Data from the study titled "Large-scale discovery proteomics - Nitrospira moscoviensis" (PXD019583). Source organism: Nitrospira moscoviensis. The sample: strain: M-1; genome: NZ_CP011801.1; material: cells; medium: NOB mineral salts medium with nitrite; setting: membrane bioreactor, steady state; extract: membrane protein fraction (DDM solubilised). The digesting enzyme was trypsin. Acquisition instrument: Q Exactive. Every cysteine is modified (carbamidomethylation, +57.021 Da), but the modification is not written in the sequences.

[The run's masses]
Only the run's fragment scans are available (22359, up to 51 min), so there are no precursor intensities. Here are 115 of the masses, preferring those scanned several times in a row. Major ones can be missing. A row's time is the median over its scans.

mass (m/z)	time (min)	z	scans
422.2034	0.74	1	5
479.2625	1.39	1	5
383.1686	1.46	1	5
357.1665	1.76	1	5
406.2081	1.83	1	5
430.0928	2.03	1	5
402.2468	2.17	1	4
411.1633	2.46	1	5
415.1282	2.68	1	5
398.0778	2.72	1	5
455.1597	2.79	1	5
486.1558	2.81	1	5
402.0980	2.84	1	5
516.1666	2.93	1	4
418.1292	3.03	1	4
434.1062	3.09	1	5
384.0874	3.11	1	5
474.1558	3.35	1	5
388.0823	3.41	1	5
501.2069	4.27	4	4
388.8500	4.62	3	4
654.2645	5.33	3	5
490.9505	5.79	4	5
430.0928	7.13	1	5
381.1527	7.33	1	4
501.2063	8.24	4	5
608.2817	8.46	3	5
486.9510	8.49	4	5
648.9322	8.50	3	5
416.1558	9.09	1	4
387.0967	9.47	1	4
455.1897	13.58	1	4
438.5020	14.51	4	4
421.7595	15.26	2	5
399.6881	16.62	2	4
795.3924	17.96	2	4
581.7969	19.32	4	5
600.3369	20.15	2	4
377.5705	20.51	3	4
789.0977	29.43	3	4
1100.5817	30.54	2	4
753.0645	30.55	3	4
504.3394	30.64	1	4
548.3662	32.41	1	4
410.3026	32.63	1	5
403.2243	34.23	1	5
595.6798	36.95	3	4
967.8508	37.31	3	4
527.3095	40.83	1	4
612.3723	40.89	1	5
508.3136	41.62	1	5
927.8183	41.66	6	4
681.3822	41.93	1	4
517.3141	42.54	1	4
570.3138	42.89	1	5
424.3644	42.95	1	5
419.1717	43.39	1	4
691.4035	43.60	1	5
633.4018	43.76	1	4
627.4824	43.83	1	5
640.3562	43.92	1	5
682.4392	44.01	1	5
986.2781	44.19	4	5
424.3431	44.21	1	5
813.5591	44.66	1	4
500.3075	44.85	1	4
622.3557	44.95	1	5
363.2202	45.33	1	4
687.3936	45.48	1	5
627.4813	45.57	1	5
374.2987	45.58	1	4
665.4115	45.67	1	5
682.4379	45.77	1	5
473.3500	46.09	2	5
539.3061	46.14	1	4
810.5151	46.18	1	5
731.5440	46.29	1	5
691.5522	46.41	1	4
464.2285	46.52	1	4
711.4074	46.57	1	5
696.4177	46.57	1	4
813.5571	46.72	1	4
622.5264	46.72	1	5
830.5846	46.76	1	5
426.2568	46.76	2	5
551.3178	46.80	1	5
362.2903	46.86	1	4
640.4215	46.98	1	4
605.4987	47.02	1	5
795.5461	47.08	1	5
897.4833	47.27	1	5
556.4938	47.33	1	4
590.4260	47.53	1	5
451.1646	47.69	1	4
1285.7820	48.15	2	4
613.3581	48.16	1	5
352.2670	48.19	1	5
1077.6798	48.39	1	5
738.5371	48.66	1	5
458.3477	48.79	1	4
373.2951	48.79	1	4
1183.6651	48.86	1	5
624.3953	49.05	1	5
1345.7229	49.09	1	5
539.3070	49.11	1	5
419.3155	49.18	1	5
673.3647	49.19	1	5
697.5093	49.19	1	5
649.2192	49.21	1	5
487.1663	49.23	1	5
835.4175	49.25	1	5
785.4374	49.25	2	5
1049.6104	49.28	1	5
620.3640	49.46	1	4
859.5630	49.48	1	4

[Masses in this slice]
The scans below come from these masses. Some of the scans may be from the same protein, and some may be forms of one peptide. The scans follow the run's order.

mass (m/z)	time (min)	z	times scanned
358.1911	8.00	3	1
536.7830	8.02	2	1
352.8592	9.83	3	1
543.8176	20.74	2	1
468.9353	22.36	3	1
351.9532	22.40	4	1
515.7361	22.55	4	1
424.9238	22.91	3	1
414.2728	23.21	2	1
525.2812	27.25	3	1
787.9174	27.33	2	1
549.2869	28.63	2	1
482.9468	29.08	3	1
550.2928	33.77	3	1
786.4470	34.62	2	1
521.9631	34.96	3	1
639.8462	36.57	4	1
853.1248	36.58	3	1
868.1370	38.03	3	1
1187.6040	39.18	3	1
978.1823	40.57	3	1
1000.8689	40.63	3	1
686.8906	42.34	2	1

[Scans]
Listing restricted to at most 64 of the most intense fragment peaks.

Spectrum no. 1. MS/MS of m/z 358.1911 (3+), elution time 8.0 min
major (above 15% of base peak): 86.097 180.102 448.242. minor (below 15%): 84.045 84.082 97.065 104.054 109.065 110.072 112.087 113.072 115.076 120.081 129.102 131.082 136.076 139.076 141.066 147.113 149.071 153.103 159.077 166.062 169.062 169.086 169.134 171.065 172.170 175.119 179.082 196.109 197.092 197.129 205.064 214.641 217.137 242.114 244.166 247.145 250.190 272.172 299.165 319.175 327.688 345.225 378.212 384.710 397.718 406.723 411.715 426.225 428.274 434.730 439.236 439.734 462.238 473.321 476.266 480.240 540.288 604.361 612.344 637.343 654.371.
Peak labels: 84.045 is immonium E-H2O, 86.097 is immonium L/I, 104.054 is immonium M, 112.087 is immonium R-NH3, 131.082 is GT-CO internal, 141.066 is GT-H2O internal, 159.077 is GT internal, 175.119 is y1, 197.129 is b2-CH4SO, 205.064 is M[Oxidation]G internal, 214.641 is y3 2+, 272.172 is y2, 319.175 is y5-NH3 2+, 327.688 is y5 2+, 378.212 is y6 2+, 397.718 is y7-H2O 2+, 406.723 is y7 2+, 428.274 is y3, 448.242 is y8-CH4SO 2+, 480.240 is y8 2+, 540.288 is y4-NH3, 637.343 is y5-NH3, 654.371 is y5
Rank 1: IM[Oxidation]GTPERPR
Reliability: near certain
Protein: Large ribosomal subunit protein uL18 (rplR, A0A0K2G9N2)

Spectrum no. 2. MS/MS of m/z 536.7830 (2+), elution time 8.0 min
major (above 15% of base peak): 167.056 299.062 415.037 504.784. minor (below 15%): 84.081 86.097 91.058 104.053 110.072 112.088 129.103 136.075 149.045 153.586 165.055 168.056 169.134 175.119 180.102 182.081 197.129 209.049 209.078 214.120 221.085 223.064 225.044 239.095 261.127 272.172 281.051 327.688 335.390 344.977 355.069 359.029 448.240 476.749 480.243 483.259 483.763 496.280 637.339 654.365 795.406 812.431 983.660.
Same neutral mass as scan 1, in a different charge state and at about the same time. The peaks in common include scan 1's y1, y2, y5, y5 2+ and y8 2+.
Peak labels: 86.097 is immonium L/I, 104.053 is immonium M, 112.088 is immonium R-NH3, 175.119 is y1, 197.129 is b2-CH4SO, 261.127 is b2, 272.172 is y2, 327.688 is y5 2+, 448.240 is y8-CH4SO 2+, 480.243 is y8 2+, 504.784 is precursor-CH4SO 2+, 637.339 is y5-NH3, 654.365 is y5, 795.406 is y7-NH3, 812.431 is y7
Rank 1: IM[Oxidation]GTPERPR
Reliability: very likely
Protein: Large ribosomal subunit protein uL18 (rplR, A0A0K2G9N2)

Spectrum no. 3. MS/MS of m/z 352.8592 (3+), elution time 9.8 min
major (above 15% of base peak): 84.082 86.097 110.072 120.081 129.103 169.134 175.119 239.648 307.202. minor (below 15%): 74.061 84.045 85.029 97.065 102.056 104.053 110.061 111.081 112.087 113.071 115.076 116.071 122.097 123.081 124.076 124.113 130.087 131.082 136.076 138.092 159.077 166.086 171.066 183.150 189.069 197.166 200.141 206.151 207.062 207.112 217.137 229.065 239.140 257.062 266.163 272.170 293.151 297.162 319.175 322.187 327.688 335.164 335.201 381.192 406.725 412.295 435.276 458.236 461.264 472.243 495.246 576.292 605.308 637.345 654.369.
Relative to scan 2, the neutral mass is about 16.00 Da lighter. Recurring here: scan 2's y1, y2, y5 and y5 2+. Moved by the same mass, divided by the ion's charge: scan 2's y8 2+ to 472.243.
Peak labels: 74.061 is immonium T, 84.045 is immonium E-H2O, 86.097 is immonium L/I, 102.056 is immonium E, 104.053 is immonium M, 112.087 is immonium R-NH3, 175.119 is y1, 217.137 is a2, 272.170 is y2, 319.175 is y5-NH3 2+, 327.688 is y5 2+, 406.725 is y7 2+, 472.243 is y8 2+, 637.345 is y5-NH3, 654.369 is y5
Rank 1: IMGTPERPR
Reliability: very likely
Protein: Large ribosomal subunit protein uL18 (rplR, A0A0K2G9N2)

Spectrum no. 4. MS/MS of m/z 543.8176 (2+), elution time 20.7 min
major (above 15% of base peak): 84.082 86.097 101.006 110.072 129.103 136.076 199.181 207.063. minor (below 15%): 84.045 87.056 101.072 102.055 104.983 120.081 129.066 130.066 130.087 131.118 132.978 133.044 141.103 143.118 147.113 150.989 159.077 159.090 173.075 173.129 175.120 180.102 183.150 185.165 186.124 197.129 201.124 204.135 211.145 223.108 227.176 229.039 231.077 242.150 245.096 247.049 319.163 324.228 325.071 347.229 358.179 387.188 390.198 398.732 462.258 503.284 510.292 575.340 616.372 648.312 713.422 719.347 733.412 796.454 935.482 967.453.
Peak labels: 84.082 is immonium K-NH3, 86.097 is immonium L/I, 129.103 is y1-H2O, 130.087 is y1-NH3, 147.113 is y1, 186.124 is y2-H2O, 199.181 is a2, 204.135 is y2, 227.176 is b2, 319.163 is y3, 324.228 is PLL internal, 358.179 is IM[Oxidation]P internal, 390.198 is y4, 503.284 is y5, 510.292 is PLLAD internal, 616.372 is y6, 713.422 is y7, 796.454 is y8-CH4SO
Rank 1: LIM[Oxidation]PLLADGK
Reliability: near certain
Protein: Transcriptional regulatory protein DevR (DosR) (devR, A0A0K2G7Q0)

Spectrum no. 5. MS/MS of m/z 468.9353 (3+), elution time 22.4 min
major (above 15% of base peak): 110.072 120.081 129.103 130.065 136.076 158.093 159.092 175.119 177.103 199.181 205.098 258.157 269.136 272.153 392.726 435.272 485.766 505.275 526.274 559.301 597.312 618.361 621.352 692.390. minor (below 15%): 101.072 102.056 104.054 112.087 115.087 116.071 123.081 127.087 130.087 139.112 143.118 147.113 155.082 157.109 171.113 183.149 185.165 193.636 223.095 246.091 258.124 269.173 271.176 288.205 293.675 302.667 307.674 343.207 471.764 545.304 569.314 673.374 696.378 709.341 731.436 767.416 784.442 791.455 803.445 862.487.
Peak labels: 102.056 is immonium E, 112.087 is immonium R-NH3, 120.081 is immonium F, 143.118 is AV-CO internal, 157.109 is b2 2+, 158.093 is y1-NH3, 159.092 is immonium W, 171.113 is AV internal, 175.119 is y1, 258.124 is AW internal, 258.157 is RT internal, 271.176 is y2-NH3, 272.153 is b4 2+, 288.205 is y2, 302.667 is y4-NH3 2+, 307.674 is b5 2+, 392.726 is b7 2+, 435.272 is y3, 485.766 is b8 2+, 526.274 is b4-NH3, 559.301 is b9 2+, 597.312 is b5-NH3, 621.352 is y4, 692.390 is y5, 696.378 is b6-NH3, 767.416 is b7-NH3, 784.442 is b7, 791.455 is y6, 862.487 is y7
Rank 1: RRTEAVAWFLR
Reliability: near certain
Protein: Transcriptional regulatory protein DevR (DosR) (devR, A0A0K2G7Q0)

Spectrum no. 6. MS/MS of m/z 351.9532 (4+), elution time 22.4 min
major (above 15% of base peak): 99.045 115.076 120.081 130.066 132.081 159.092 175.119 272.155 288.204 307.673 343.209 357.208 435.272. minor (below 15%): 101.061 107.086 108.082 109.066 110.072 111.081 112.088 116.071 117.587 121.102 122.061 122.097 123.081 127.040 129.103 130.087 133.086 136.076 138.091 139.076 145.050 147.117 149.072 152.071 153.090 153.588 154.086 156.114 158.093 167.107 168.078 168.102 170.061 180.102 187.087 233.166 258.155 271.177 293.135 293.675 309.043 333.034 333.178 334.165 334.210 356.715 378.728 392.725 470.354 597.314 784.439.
Same neutral mass as scan 5, in a different charge state and at about the same time. Recurring here: scan 5's b4 2+, b5 2+, b7, b7 2+, y1, y2 and y3.
Peak labels: 112.088 is immonium R-NH3, 120.081 is immonium F, 158.093 is y1-NH3, 159.092 is immonium W, 175.119 is y1, 258.155 is RT internal, 271.177 is y2-NH3, 272.155 is b4 2+, 288.204 is y2, 307.673 is b5 2+, 357.208 is b6 2+, 392.725 is b7 2+, 435.272 is y3, 597.314 is b5-NH3, 784.439 is b7
Rank 1: RRTEAVAWFLR
Reliability: near certain
Protein: Transcriptional regulatory protein DevR (DosR) (devR, A0A0K2G7Q0)

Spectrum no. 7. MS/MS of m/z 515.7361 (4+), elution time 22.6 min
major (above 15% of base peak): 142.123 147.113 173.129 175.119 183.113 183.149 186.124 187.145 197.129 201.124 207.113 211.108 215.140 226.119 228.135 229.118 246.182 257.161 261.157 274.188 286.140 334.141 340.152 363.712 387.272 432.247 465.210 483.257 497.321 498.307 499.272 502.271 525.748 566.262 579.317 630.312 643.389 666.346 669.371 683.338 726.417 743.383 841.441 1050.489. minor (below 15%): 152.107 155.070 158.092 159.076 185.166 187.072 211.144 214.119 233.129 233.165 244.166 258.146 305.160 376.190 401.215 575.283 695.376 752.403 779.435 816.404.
Peak labels: none made
Rank 1: no reliable match

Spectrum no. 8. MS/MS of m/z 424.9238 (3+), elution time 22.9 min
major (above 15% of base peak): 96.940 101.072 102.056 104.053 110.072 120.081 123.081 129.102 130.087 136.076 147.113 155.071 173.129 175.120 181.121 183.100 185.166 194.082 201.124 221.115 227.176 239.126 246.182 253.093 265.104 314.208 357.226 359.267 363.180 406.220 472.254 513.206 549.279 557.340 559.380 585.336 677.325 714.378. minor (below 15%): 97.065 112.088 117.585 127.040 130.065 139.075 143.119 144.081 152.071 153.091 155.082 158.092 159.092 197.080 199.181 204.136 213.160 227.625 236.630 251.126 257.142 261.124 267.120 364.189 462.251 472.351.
Peak labels: 102.056 is immonium E, 112.088 is immonium R-NH3, 129.102 is y1-H2O, 130.087 is y1-NH3, 147.113 is y1, 173.129 is a2, 201.124 is b2, 227.625 is b4-H2O 2+, 236.630 is b4 2+, 246.182 is y2, 314.208 is SII internal, 357.226 is b3, 359.267 is y3, 472.254 is b4, 472.351 is y4, 557.340 is a5, 559.380 is y5, 585.336 is b5, 714.378 is b6
Rank 1: TVRDIESIIVK
Reliability: near certain
Protein: Cation efflux system protein CzcA (czcA, A0A0K2GHG2)

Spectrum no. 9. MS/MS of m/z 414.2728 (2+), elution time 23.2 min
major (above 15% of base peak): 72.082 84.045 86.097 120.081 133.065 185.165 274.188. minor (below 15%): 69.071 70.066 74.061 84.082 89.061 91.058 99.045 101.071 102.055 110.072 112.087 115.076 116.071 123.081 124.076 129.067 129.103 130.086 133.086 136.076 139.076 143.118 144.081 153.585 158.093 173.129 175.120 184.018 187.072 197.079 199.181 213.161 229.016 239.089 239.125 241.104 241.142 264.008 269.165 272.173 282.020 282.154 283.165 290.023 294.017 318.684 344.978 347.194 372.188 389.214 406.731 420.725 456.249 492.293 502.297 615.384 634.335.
Peak labels: 72.082 is immonium V, 86.097 is immonium L/I, 112.087 is immonium R-NH3, 158.093 is y1-NH3, 175.120 is y1, 185.165 is a2, 213.161 is b2, 274.188 is y2, 372.188 is y3-NH3, 389.214 is y3, 502.297 is y4, 615.384 is y5
Rank 1: LVLLDVR
Reliability: near certain
Protein: Transcriptional regulatory protein DevR (DosR) (devR, A0A0K2G7Q0)

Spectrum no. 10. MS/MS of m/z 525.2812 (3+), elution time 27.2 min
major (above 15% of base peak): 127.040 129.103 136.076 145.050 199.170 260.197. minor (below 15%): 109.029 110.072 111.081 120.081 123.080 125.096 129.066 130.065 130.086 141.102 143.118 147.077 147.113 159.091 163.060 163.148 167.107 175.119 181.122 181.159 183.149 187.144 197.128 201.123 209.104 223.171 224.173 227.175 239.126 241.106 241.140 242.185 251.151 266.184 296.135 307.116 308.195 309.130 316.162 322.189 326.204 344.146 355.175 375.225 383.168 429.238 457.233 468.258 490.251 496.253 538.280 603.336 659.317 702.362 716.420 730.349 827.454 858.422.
Peak labels: 110.072 is immonium H, 129.103 is y1-H2O, 130.086 is y1-NH3, 136.076 is immonium Y, 147.077 is a2, 147.113 is y1, 242.185 is y2-H2O, 260.197 is y2, 296.135 is SAH internal, 322.189 is AHI internal, 344.146 is IDD internal, 355.175 is a4, 375.225 is y3, 383.168 is b4, 457.233 is IIDD internal, 468.258 is a5, 490.251 is y4, 496.253 is b5, 603.336 is y5, 659.317 is b6, 702.362 is a7, 716.420 is y6, 730.349 is b7, 827.454 is y7-NH3
Rank 1: SSAHIYAQIIDDIK
Reliability: near certain
Protein: Large ribosomal subunit protein uL18 (rplR, A0A0K2G9N2)

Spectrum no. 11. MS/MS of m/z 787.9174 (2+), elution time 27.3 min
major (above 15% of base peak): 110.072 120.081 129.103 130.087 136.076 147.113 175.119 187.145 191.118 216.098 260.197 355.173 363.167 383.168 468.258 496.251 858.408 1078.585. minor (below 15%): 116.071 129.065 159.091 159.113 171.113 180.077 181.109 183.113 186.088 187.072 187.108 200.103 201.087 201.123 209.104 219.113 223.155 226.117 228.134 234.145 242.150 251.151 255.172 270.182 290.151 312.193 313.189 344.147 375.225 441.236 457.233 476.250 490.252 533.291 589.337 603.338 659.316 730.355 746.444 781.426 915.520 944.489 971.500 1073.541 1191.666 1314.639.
Peak labels: 110.072 is immonium H, 129.103 is y1-H2O, 130.087 is y1-NH3, 136.076 is immonium Y, 147.113 is y1, 181.109 is AH-CO internal, 200.103 is AQ internal, 209.104 is AH internal, 223.155 is HI-CO internal, 242.150 is QI internal, 251.151 is HI internal, 260.197 is y2, 313.189 is AQI internal, 344.147 is IDD internal, 355.173 is a4, 363.167 is YAQ internal, 375.225 is y3, 383.168 is b4, 457.233 is IIDD internal, 468.258 is a5, 476.250 is IYAQ internal, 490.252 is y4, 496.251 is b5, 603.338 is y5, 659.316 is b6, 730.355 is b7, 858.408 is b8, 915.520 is y8, 971.500 is b9, 1078.585 is y9, 1191.666 is y10, 1314.639 is b12
Rank 1: SSAHIYAQIIDDIK isolated at M+1
Reliability: near certain
Protein: Large ribosomal subunit protein uL18 (rplR, A0A0K2G9N2)

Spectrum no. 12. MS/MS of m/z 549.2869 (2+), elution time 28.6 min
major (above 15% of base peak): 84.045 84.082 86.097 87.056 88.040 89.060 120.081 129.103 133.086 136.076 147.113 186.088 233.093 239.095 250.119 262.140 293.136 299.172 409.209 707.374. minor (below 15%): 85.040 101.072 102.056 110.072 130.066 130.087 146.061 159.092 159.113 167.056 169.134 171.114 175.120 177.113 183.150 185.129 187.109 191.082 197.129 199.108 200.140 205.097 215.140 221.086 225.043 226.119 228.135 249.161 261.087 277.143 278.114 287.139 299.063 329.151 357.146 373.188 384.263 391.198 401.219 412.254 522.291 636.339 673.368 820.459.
Peak labels: 84.082 is immonium K-NH3, 86.097 is immonium L/I, 87.056 is a1, 88.040 is immonium D, 120.081 is immonium F, 129.103 is y1-H2O, 130.087 is y1-NH3, 136.076 is immonium Y, 147.113 is y1, 185.129 is LA internal, 186.088 is AN internal, 200.140 is NI-CO internal, 228.135 is NI internal, 250.119 is a2, 261.087 is b2-NH3, 262.140 is y2, 278.114 is b2, 299.172 is LAN internal, 373.188 is b3-H2O, 391.198 is b3, 409.209 is y3, 412.254 is LANI internal, 522.291 is y4, 636.339 is y5, 707.374 is y6, 820.459 is y7
Rank 1: NYLANIFDK
Reliability: near certain
Protein: Transcriptional regulatory protein DevR (DosR) (devR, A0A0K2G7Q0)

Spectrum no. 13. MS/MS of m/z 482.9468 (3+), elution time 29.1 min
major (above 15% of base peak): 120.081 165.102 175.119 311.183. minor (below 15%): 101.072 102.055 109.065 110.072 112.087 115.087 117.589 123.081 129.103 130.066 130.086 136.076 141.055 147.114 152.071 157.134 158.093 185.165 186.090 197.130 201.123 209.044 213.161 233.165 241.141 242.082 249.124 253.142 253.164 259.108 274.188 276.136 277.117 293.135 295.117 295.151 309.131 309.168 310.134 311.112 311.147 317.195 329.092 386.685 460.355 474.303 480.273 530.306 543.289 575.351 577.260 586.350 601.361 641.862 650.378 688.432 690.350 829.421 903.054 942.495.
Peak labels: 101.072 is immonium Q, 102.055 is immonium E, 112.087 is immonium R-NH3, 120.081 is immonium F, 158.093 is y1-NH3, 175.119 is y1, 185.165 is LV-CO internal, 213.161 is LV internal, 259.108 is b2-NH3, 276.136 is b2, 317.195 is y3, 480.273 is y8 2+, 543.289 is y5, 586.350 is y10 2+, 601.361 is b5, 641.862 is y11-NH3 2+, 650.378 is y11 2+, 690.350 is y6, 829.421 is y7-NH3
Rank 1: FQLVLRFPEAAR
Reliability: near certain
Protein: Cation efflux system protein CzcA (czcA, A0A0K2GHG2)

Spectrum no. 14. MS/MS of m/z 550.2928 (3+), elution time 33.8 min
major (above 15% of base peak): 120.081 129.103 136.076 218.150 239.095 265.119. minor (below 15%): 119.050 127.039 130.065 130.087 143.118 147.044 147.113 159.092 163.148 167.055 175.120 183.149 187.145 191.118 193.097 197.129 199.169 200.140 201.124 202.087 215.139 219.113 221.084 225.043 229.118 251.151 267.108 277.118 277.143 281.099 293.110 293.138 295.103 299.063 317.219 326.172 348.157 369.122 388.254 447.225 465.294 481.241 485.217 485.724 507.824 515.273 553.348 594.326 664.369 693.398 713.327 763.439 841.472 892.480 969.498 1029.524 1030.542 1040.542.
Peak labels: 120.081 is immonium F, 129.103 is y1-H2O, 130.087 is y1-NH3, 136.076 is immonium Y, 147.113 is y1, 187.145 is LT-CO internal, 197.129 is LT-H2O internal, 200.140 is y2-H2O, 201.124 is y2-NH3, 215.139 is LT internal, 218.150 is y2, 229.118 is EV internal, 251.151 is LH internal, 265.119 is a2, 267.108 is HE internal, 277.118 is FE internal, 317.219 is y3, 348.157 is FEA internal, 388.254 is y4, 447.225 is VFEA internal, 481.241 is TLHE internal, 515.273 is y9 2+, 664.369 is y6, 763.439 is y7, 892.480 is y8
Rank 1: YELTLHEVFEAVAK
Reliability: near certain
Protein: Cation efflux system protein CzcA (czcA, A0A0K2GHG2)

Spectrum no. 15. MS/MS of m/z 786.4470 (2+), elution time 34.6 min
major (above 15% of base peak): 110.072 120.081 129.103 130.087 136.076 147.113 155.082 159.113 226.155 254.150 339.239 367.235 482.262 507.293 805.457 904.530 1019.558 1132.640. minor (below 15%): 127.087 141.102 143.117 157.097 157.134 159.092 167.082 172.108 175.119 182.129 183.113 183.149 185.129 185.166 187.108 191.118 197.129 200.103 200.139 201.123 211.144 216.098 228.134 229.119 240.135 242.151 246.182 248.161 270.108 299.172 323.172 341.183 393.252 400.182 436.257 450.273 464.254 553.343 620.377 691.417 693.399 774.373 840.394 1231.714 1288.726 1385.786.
Peak labels: 120.081 is immonium F, 129.103 is y1-H2O, 130.087 is y1-NH3, 147.113 is y1, 159.113 is a2, 187.108 is b2, 228.134 is LGG internal, 242.151 is ALG internal, 246.182 is y2, 254.150 is VPG internal, 299.172 is NAL internal, 323.172 is b4-H2O, 341.183 is b4, 367.235 is PGVI internal, 393.252 is y3, 400.182 is DVNA internal, 450.273 is y4, 482.262 is PGVID internal, 507.293 is y5, 553.343 is b6, 620.377 is y6, 691.417 is y7, 693.399 is y14 2+, 805.457 is y8, 904.530 is y9, 1019.558 is y10, 1132.640 is y11, 1231.714 is y12, 1288.726 is y13, 1385.786 is y14
Rank 1: SVPGVIDVNALGGFVK
Reliability: near certain
Protein: Cation efflux system protein CzcA (czcA, A0A0K2GHG2)

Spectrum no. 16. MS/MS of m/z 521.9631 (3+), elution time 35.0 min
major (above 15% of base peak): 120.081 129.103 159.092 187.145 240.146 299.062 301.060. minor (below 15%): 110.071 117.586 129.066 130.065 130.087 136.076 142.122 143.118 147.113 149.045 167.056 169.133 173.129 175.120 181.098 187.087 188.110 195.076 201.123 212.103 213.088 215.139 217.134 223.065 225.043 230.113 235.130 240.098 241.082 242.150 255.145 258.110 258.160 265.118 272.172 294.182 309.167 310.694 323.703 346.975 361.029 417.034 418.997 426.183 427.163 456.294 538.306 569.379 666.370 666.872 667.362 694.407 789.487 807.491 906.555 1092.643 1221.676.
Peak labels: 120.081 is immonium F, 129.103 is y1-H2O, 130.087 is y1-NH3, 147.113 is y1, 159.092 is immonium W, 187.145 is a2, 215.139 is b2, 230.113 is QE-CO internal, 240.098 is QE-H2O internal, 242.150 is LQ internal, 258.110 is QE internal, 294.182 is y2, 538.306 is y4, 666.370 is y10-H2O 2+, 666.872 is y10-NH3 2+, 694.407 is y5, 807.491 is y6, 906.555 is y7, 1092.643 is y8, 1221.676 is y9
Rank 1: TLQEWVLRPFFK
Reliability: near certain
Protein: Cation efflux system protein CzcA (czcA, A0A0K2GHG2)

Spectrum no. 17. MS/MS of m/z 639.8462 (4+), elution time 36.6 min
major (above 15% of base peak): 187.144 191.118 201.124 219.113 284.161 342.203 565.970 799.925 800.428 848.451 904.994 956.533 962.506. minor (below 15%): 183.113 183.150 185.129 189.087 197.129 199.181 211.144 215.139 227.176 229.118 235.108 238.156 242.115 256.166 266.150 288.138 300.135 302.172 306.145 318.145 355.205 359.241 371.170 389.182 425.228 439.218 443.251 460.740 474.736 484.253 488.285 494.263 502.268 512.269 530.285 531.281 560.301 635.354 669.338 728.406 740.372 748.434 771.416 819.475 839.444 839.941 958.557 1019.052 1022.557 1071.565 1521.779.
Peak labels: 183.113 is SL-H2O internal, 183.150 is IP-CO internal, 185.129 is AL internal, 187.144 is TI-CO internal, 189.087 is ST internal, 191.118 is a2, 197.129 is TI-H2O internal, 199.181 is IL-CO internal, 201.124 is SL internal, 211.144 is IP internal, 215.139 is TI internal, 219.113 is b2, 227.176 is IL internal, 229.118 is LD internal, 235.108 is FS internal, 242.115 is PGS internal, 284.161 is STI-H2O internal, 288.138 is b3-H2O, 302.172 is STI internal, 306.145 is b3, 342.203 is ILD internal, 359.241 is y3, 389.182 is b4-H2O, 443.251 is TILD internal, 488.285 is y4, 502.268 is b5-H2O, 565.970 is y15 3+, 635.354 is y5, 748.434 is y6, 771.416 is y13 2+, 799.925 is y14 2+, 800.428 is y14 2+ isotope, 819.475 is y7, 839.444 is y15-H2O 2+, 839.941 is y15-NH3 2+, 848.451 is y15 2+, 904.994 is y16 2+, 956.533 is y8, 962.506 is y17 2+, 1019.052 is y18 2+, 1071.565 is y9
Rank 1: AFSTILDIPGSLNRDHALFELAR
Reliability: near certain
Protein: Uncharacterized protein (NITMOv2_3779, A0A0K2GGT6)

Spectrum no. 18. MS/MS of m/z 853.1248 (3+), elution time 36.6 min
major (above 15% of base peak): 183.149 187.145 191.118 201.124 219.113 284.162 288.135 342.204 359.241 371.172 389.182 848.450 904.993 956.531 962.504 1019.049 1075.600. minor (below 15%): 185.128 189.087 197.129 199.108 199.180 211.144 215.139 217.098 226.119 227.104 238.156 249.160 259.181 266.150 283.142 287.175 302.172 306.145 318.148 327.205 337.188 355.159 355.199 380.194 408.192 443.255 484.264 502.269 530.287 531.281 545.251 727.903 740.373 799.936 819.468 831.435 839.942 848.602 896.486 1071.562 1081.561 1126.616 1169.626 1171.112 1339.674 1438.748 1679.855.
Peak labels: 183.149 is IP-CO internal, 185.128 is AL internal, 187.145 is TI-CO internal, 189.087 is ST internal, 191.118 is a2, 197.129 is TI-H2O internal, 201.124 is SL internal, 211.144 is IP internal, 215.139 is TI internal, 219.113 is b2, 284.162 is STI-H2O internal, 288.135 is b3-H2O, 302.172 is STI internal, 306.145 is b3, 342.204 is ILD internal, 355.199 is IPGS internal, 359.241 is y3, 389.182 is b4-H2O, 502.269 is b5-H2O, 727.903 is y12 2+, 819.468 is y7, 839.942 is y15-NH3 2+, 848.450 is y15 2+, 896.486 is y16-NH3 2+, 904.993 is y16 2+, 956.531 is y8, 962.504 is y17 2+, 1019.049 is y18 2+, 1071.562 is y9, 1075.600 is y19 2+, 1169.626 is y21 2+
Rank 1: AFSTILDIPGSLNRDHALFELAR isolated at M+1
Reliability: near certain
Protein: Uncharacterized protein (NITMOv2_3779, A0A0K2GGT6)

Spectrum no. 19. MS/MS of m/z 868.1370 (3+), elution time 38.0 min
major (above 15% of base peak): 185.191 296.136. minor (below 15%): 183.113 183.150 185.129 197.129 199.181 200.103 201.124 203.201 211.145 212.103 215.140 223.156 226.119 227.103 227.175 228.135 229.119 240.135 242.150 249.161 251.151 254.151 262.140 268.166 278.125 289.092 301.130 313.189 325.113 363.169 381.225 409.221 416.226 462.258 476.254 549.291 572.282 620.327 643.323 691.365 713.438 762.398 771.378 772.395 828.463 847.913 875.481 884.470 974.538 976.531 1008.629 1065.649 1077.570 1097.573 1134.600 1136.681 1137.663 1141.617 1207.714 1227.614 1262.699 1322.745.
Peak labels: 262.140 is y2, 278.125 is b3-H2O, 296.136 is b3, 313.189 is AQI internal, 363.169 is YAQ internal, 381.225 is a4, 409.221 is b4, 462.258 is y4, 476.254 is IYAQ internal, 549.291 is y5, 572.282 is b5, 620.327 is y6, 643.323 is b6, 691.365 is y7, 762.398 is y8, 771.378 is b7, 875.481 is y9, 884.470 is b8, 976.531 is y10, 1077.570 is y11, 1097.573 is y21 2+, 1134.600 is y12, 1227.614 is b11, 1262.699 is y13
Rank 1: SAHIYAQIIDDIKGTTLAAASSLDK
Reliability: near certain
Protein: Large ribosomal subunit protein uL18 (rplR, A0A0K2G9N2)

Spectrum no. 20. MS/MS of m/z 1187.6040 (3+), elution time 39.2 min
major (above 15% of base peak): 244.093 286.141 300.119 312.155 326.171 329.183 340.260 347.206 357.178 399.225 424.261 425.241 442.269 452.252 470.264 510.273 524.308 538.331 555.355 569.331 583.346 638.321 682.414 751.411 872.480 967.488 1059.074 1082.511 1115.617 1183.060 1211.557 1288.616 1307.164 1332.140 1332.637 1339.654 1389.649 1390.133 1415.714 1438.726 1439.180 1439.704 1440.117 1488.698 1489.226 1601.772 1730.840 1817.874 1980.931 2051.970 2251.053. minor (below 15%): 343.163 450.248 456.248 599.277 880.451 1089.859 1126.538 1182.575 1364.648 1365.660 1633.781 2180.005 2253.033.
Peak labels: none made
Rank 1: none found

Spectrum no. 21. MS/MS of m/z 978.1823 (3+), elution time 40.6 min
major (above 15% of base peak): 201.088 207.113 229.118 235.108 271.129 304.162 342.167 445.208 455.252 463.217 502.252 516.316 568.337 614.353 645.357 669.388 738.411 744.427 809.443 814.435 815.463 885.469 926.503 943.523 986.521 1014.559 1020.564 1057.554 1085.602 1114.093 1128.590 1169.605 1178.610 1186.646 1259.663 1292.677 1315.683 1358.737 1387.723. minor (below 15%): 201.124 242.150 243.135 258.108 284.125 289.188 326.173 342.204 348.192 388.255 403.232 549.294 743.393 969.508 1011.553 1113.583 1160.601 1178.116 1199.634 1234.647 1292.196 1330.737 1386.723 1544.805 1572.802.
Peak labels: 201.088 is EA internal, 201.124 is LD-CO internal, 207.113 is a2, 229.118 is LD internal, 235.108 is b2, 243.135 is LE internal, 258.108 is GEA internal, 304.162 is y2, 342.204 is LDL internal, 348.192 is b3, 403.232 is y3, 445.208 is b4-H2O, 463.217 is b4, 516.316 is y4, 645.357 is y5, 744.427 is y6, 815.463 is y7, 926.503 is y8-NH3, 943.523 is y8, 1011.553 is y19-H2O 2+, 1014.559 is y9, 1020.564 is y19 2+, 1085.602 is y10, 1113.583 is y21 2+, 1114.093 is y21 2+ isotope, 1160.601 is b10, 1169.605 is y11-NH3, 1178.116 is y22 2+, 1178.610 is y22 2+ isotope, 1186.646 is y11, 1234.647 is y23 2+, 1259.663 is b11, 1315.683 is y12, 1330.737 is a12, 1358.737 is b12, 1386.723 is y13, 1387.723 is y13 isotope, 1544.805 is b14, 1572.802 is y15
Rank 1: SFLDLEADLRVVGEAETAAQAVELVER isolated at M+2
Reliability: near certain
Protein: Transcriptional regulatory protein DevR (DosR) (devR, A0A0K2G7Q0)

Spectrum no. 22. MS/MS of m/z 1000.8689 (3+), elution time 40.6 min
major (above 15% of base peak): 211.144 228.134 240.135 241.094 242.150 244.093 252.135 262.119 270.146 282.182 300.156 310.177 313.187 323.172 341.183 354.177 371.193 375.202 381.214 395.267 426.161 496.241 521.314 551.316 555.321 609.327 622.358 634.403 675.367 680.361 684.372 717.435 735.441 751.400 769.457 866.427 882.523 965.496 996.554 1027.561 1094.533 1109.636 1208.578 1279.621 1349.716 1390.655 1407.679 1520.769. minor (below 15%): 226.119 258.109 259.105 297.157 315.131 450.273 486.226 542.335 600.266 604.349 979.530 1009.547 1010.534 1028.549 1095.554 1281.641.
Peak labels: 211.144 is PL internal, 228.134 is NL internal, 240.135 is PAA internal, 241.094 is GNS-H2O internal, 242.150 is a3, 244.093 is NE internal, 252.135 is b3-H2O, 258.109 is DAA internal, 259.105 is GNS internal, 262.119 is FN internal, 270.146 is b3, 282.182 is APL internal, 300.156 is AID internal, 310.177 is y2, 313.187 is a4, 315.131 is ANE internal, 323.172 is b4-H2O, 341.183 is b4, 371.193 is DAAI internal, 375.202 is LFN internal, 381.214 is y3, 395.267 is PLAL internal, 450.273 is PAAPL internal, 496.241 is y4, 542.335 is PLALF internal, 551.316 is b6, 604.349 is b7-H2O, 609.327 is y5, 622.358 is b7, 680.361 is y6, 717.435 is b8-H2O, 735.441 is b8, 751.400 is y7, 866.427 is y8, 965.496 is y9, 979.530 is b10-NH3, 996.554 is b10, 1094.533 is y10, 1109.636 is b11, 1208.578 is y11, 1279.621 is y12, 1349.716 is b14-H2O, 1390.655 is y13-NH3, 1407.679 is y13, 1520.769 is y14
Rank 1: TPAAPLALFNLGNSLLQANEVDAAIDAYK
Reliability: near certain
Protein: Uncharacterized protein (NITMOv2_3779, A0A0K2GGT6)

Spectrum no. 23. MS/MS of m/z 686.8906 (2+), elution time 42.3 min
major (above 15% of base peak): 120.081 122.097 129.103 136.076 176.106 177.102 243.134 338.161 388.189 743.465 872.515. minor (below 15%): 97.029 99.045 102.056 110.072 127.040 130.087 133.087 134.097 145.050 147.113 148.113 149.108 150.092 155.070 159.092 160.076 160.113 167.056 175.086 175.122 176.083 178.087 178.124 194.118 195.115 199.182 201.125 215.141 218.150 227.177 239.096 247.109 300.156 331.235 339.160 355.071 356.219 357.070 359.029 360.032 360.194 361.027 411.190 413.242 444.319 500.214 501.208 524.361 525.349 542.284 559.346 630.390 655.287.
Peak labels: 102.056 is immonium E, 129.103 is y1-H2O, 130.087 is y1-NH3, 136.076 is immonium Y, 147.113 is y1, 201.125 is y2-NH3, 218.150 is y2, 247.109 is a2, 300.156 is LAD internal, 331.235 is y3, 356.219 is LLE internal, 360.194 is a3, 388.189 is b3, 413.242 is LADL internal, 444.319 is y4, 559.346 is y5, 630.390 is y6, 743.465 is y7, 872.515 is y8
Rank 1: [Gln->pyro-Glu]-QYLLELADLLAK
Reliability: near certain
Protein: DUF4112 domain-containing protein (NITMOv2_1185, A0A0K2G9S6)

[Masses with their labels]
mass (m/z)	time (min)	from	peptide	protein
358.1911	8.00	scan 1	IM[Oxidation]GTPERPR	rplR
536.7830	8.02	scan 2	IM[Oxidation]GTPERPR	rplR
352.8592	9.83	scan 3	IMGTPERPR	rplR
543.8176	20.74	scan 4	LIM[Oxidation]PLLADGK	devR
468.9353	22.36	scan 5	RRTEAVAWFLR	devR
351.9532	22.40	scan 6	RRTEAVAWFLR	devR
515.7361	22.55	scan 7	not assigned	-
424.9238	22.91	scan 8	TVRDIESIIVK	czcA
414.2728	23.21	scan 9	LVLLDVR	devR
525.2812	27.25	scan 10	SSAHIYAQIIDDIK	rplR
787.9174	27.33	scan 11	SSAHIYAQIIDDIK isolated at M+1	rplR
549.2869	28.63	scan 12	NYLANIFDK	devR
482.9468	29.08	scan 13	FQLVLRFPEAAR	czcA
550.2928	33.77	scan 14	YELTLHEVFEAVAK	czcA
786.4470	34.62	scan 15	SVPGVIDVNALGGFVK	czcA
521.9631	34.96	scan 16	TLQEWVLRPFFK	czcA
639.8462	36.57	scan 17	AFSTILDIPGSLNRDHALFELAR	Uncharacterized protein (A0A0K2GGT6)
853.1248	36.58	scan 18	AFSTILDIPGSLNRDHALFELAR isolated at M+1	Uncharacterized protein (A0A0K2GGT6)
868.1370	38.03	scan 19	SAHIYAQIIDDIKGTTLAAASSLDK	rplR
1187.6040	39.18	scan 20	not assigned	-
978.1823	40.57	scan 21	SFLDLEADLRVVGEAETAAQAVELVER isolated at M+2	devR
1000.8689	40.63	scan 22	TPAAPLALFNLGNSLLQANEVDAAIDAYK	Uncharacterized protein (A0A0K2GGT6)
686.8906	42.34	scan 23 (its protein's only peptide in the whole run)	[Gln->pyro-Glu]-QYLLELADLLAK	DUF4112 domain-containing protein (A0A0K2G9S6) (rests on one peptide)

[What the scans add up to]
- Scans 1, 2, 3, 10, 11 and 19: 3 peptides of Large ribosomal subunit protein uL18 (rplR, A0A0K2G9N2). These scans cover residues 21-29 and 35-60 of its 121 residues.
- Scans 4, 5, 6, 9, 12 and 21: 5 peptides of Transcriptional regulatory protein DevR (DosR) (devR, A0A0K2G7Q0). These scans cover residues 23-49, 54-60, 163-172, 190-198 and 203-213 of its 224 residues.
- Scans 8, 13, 14, 15 and 16: 5 peptides of Cation efflux system protein CzcA (czcA, A0A0K2GHG2). These scans cover residues 166-193, 207-220, 247-257 and 769-780 of its 1044 residues.
- Scans 17, 18 and 22: 2 peptides of Uncharacterized protein (NITMOv2_3779, A0A0K2GGT6). These scans cover residues 108-136 and 172-194 of its 256 residues.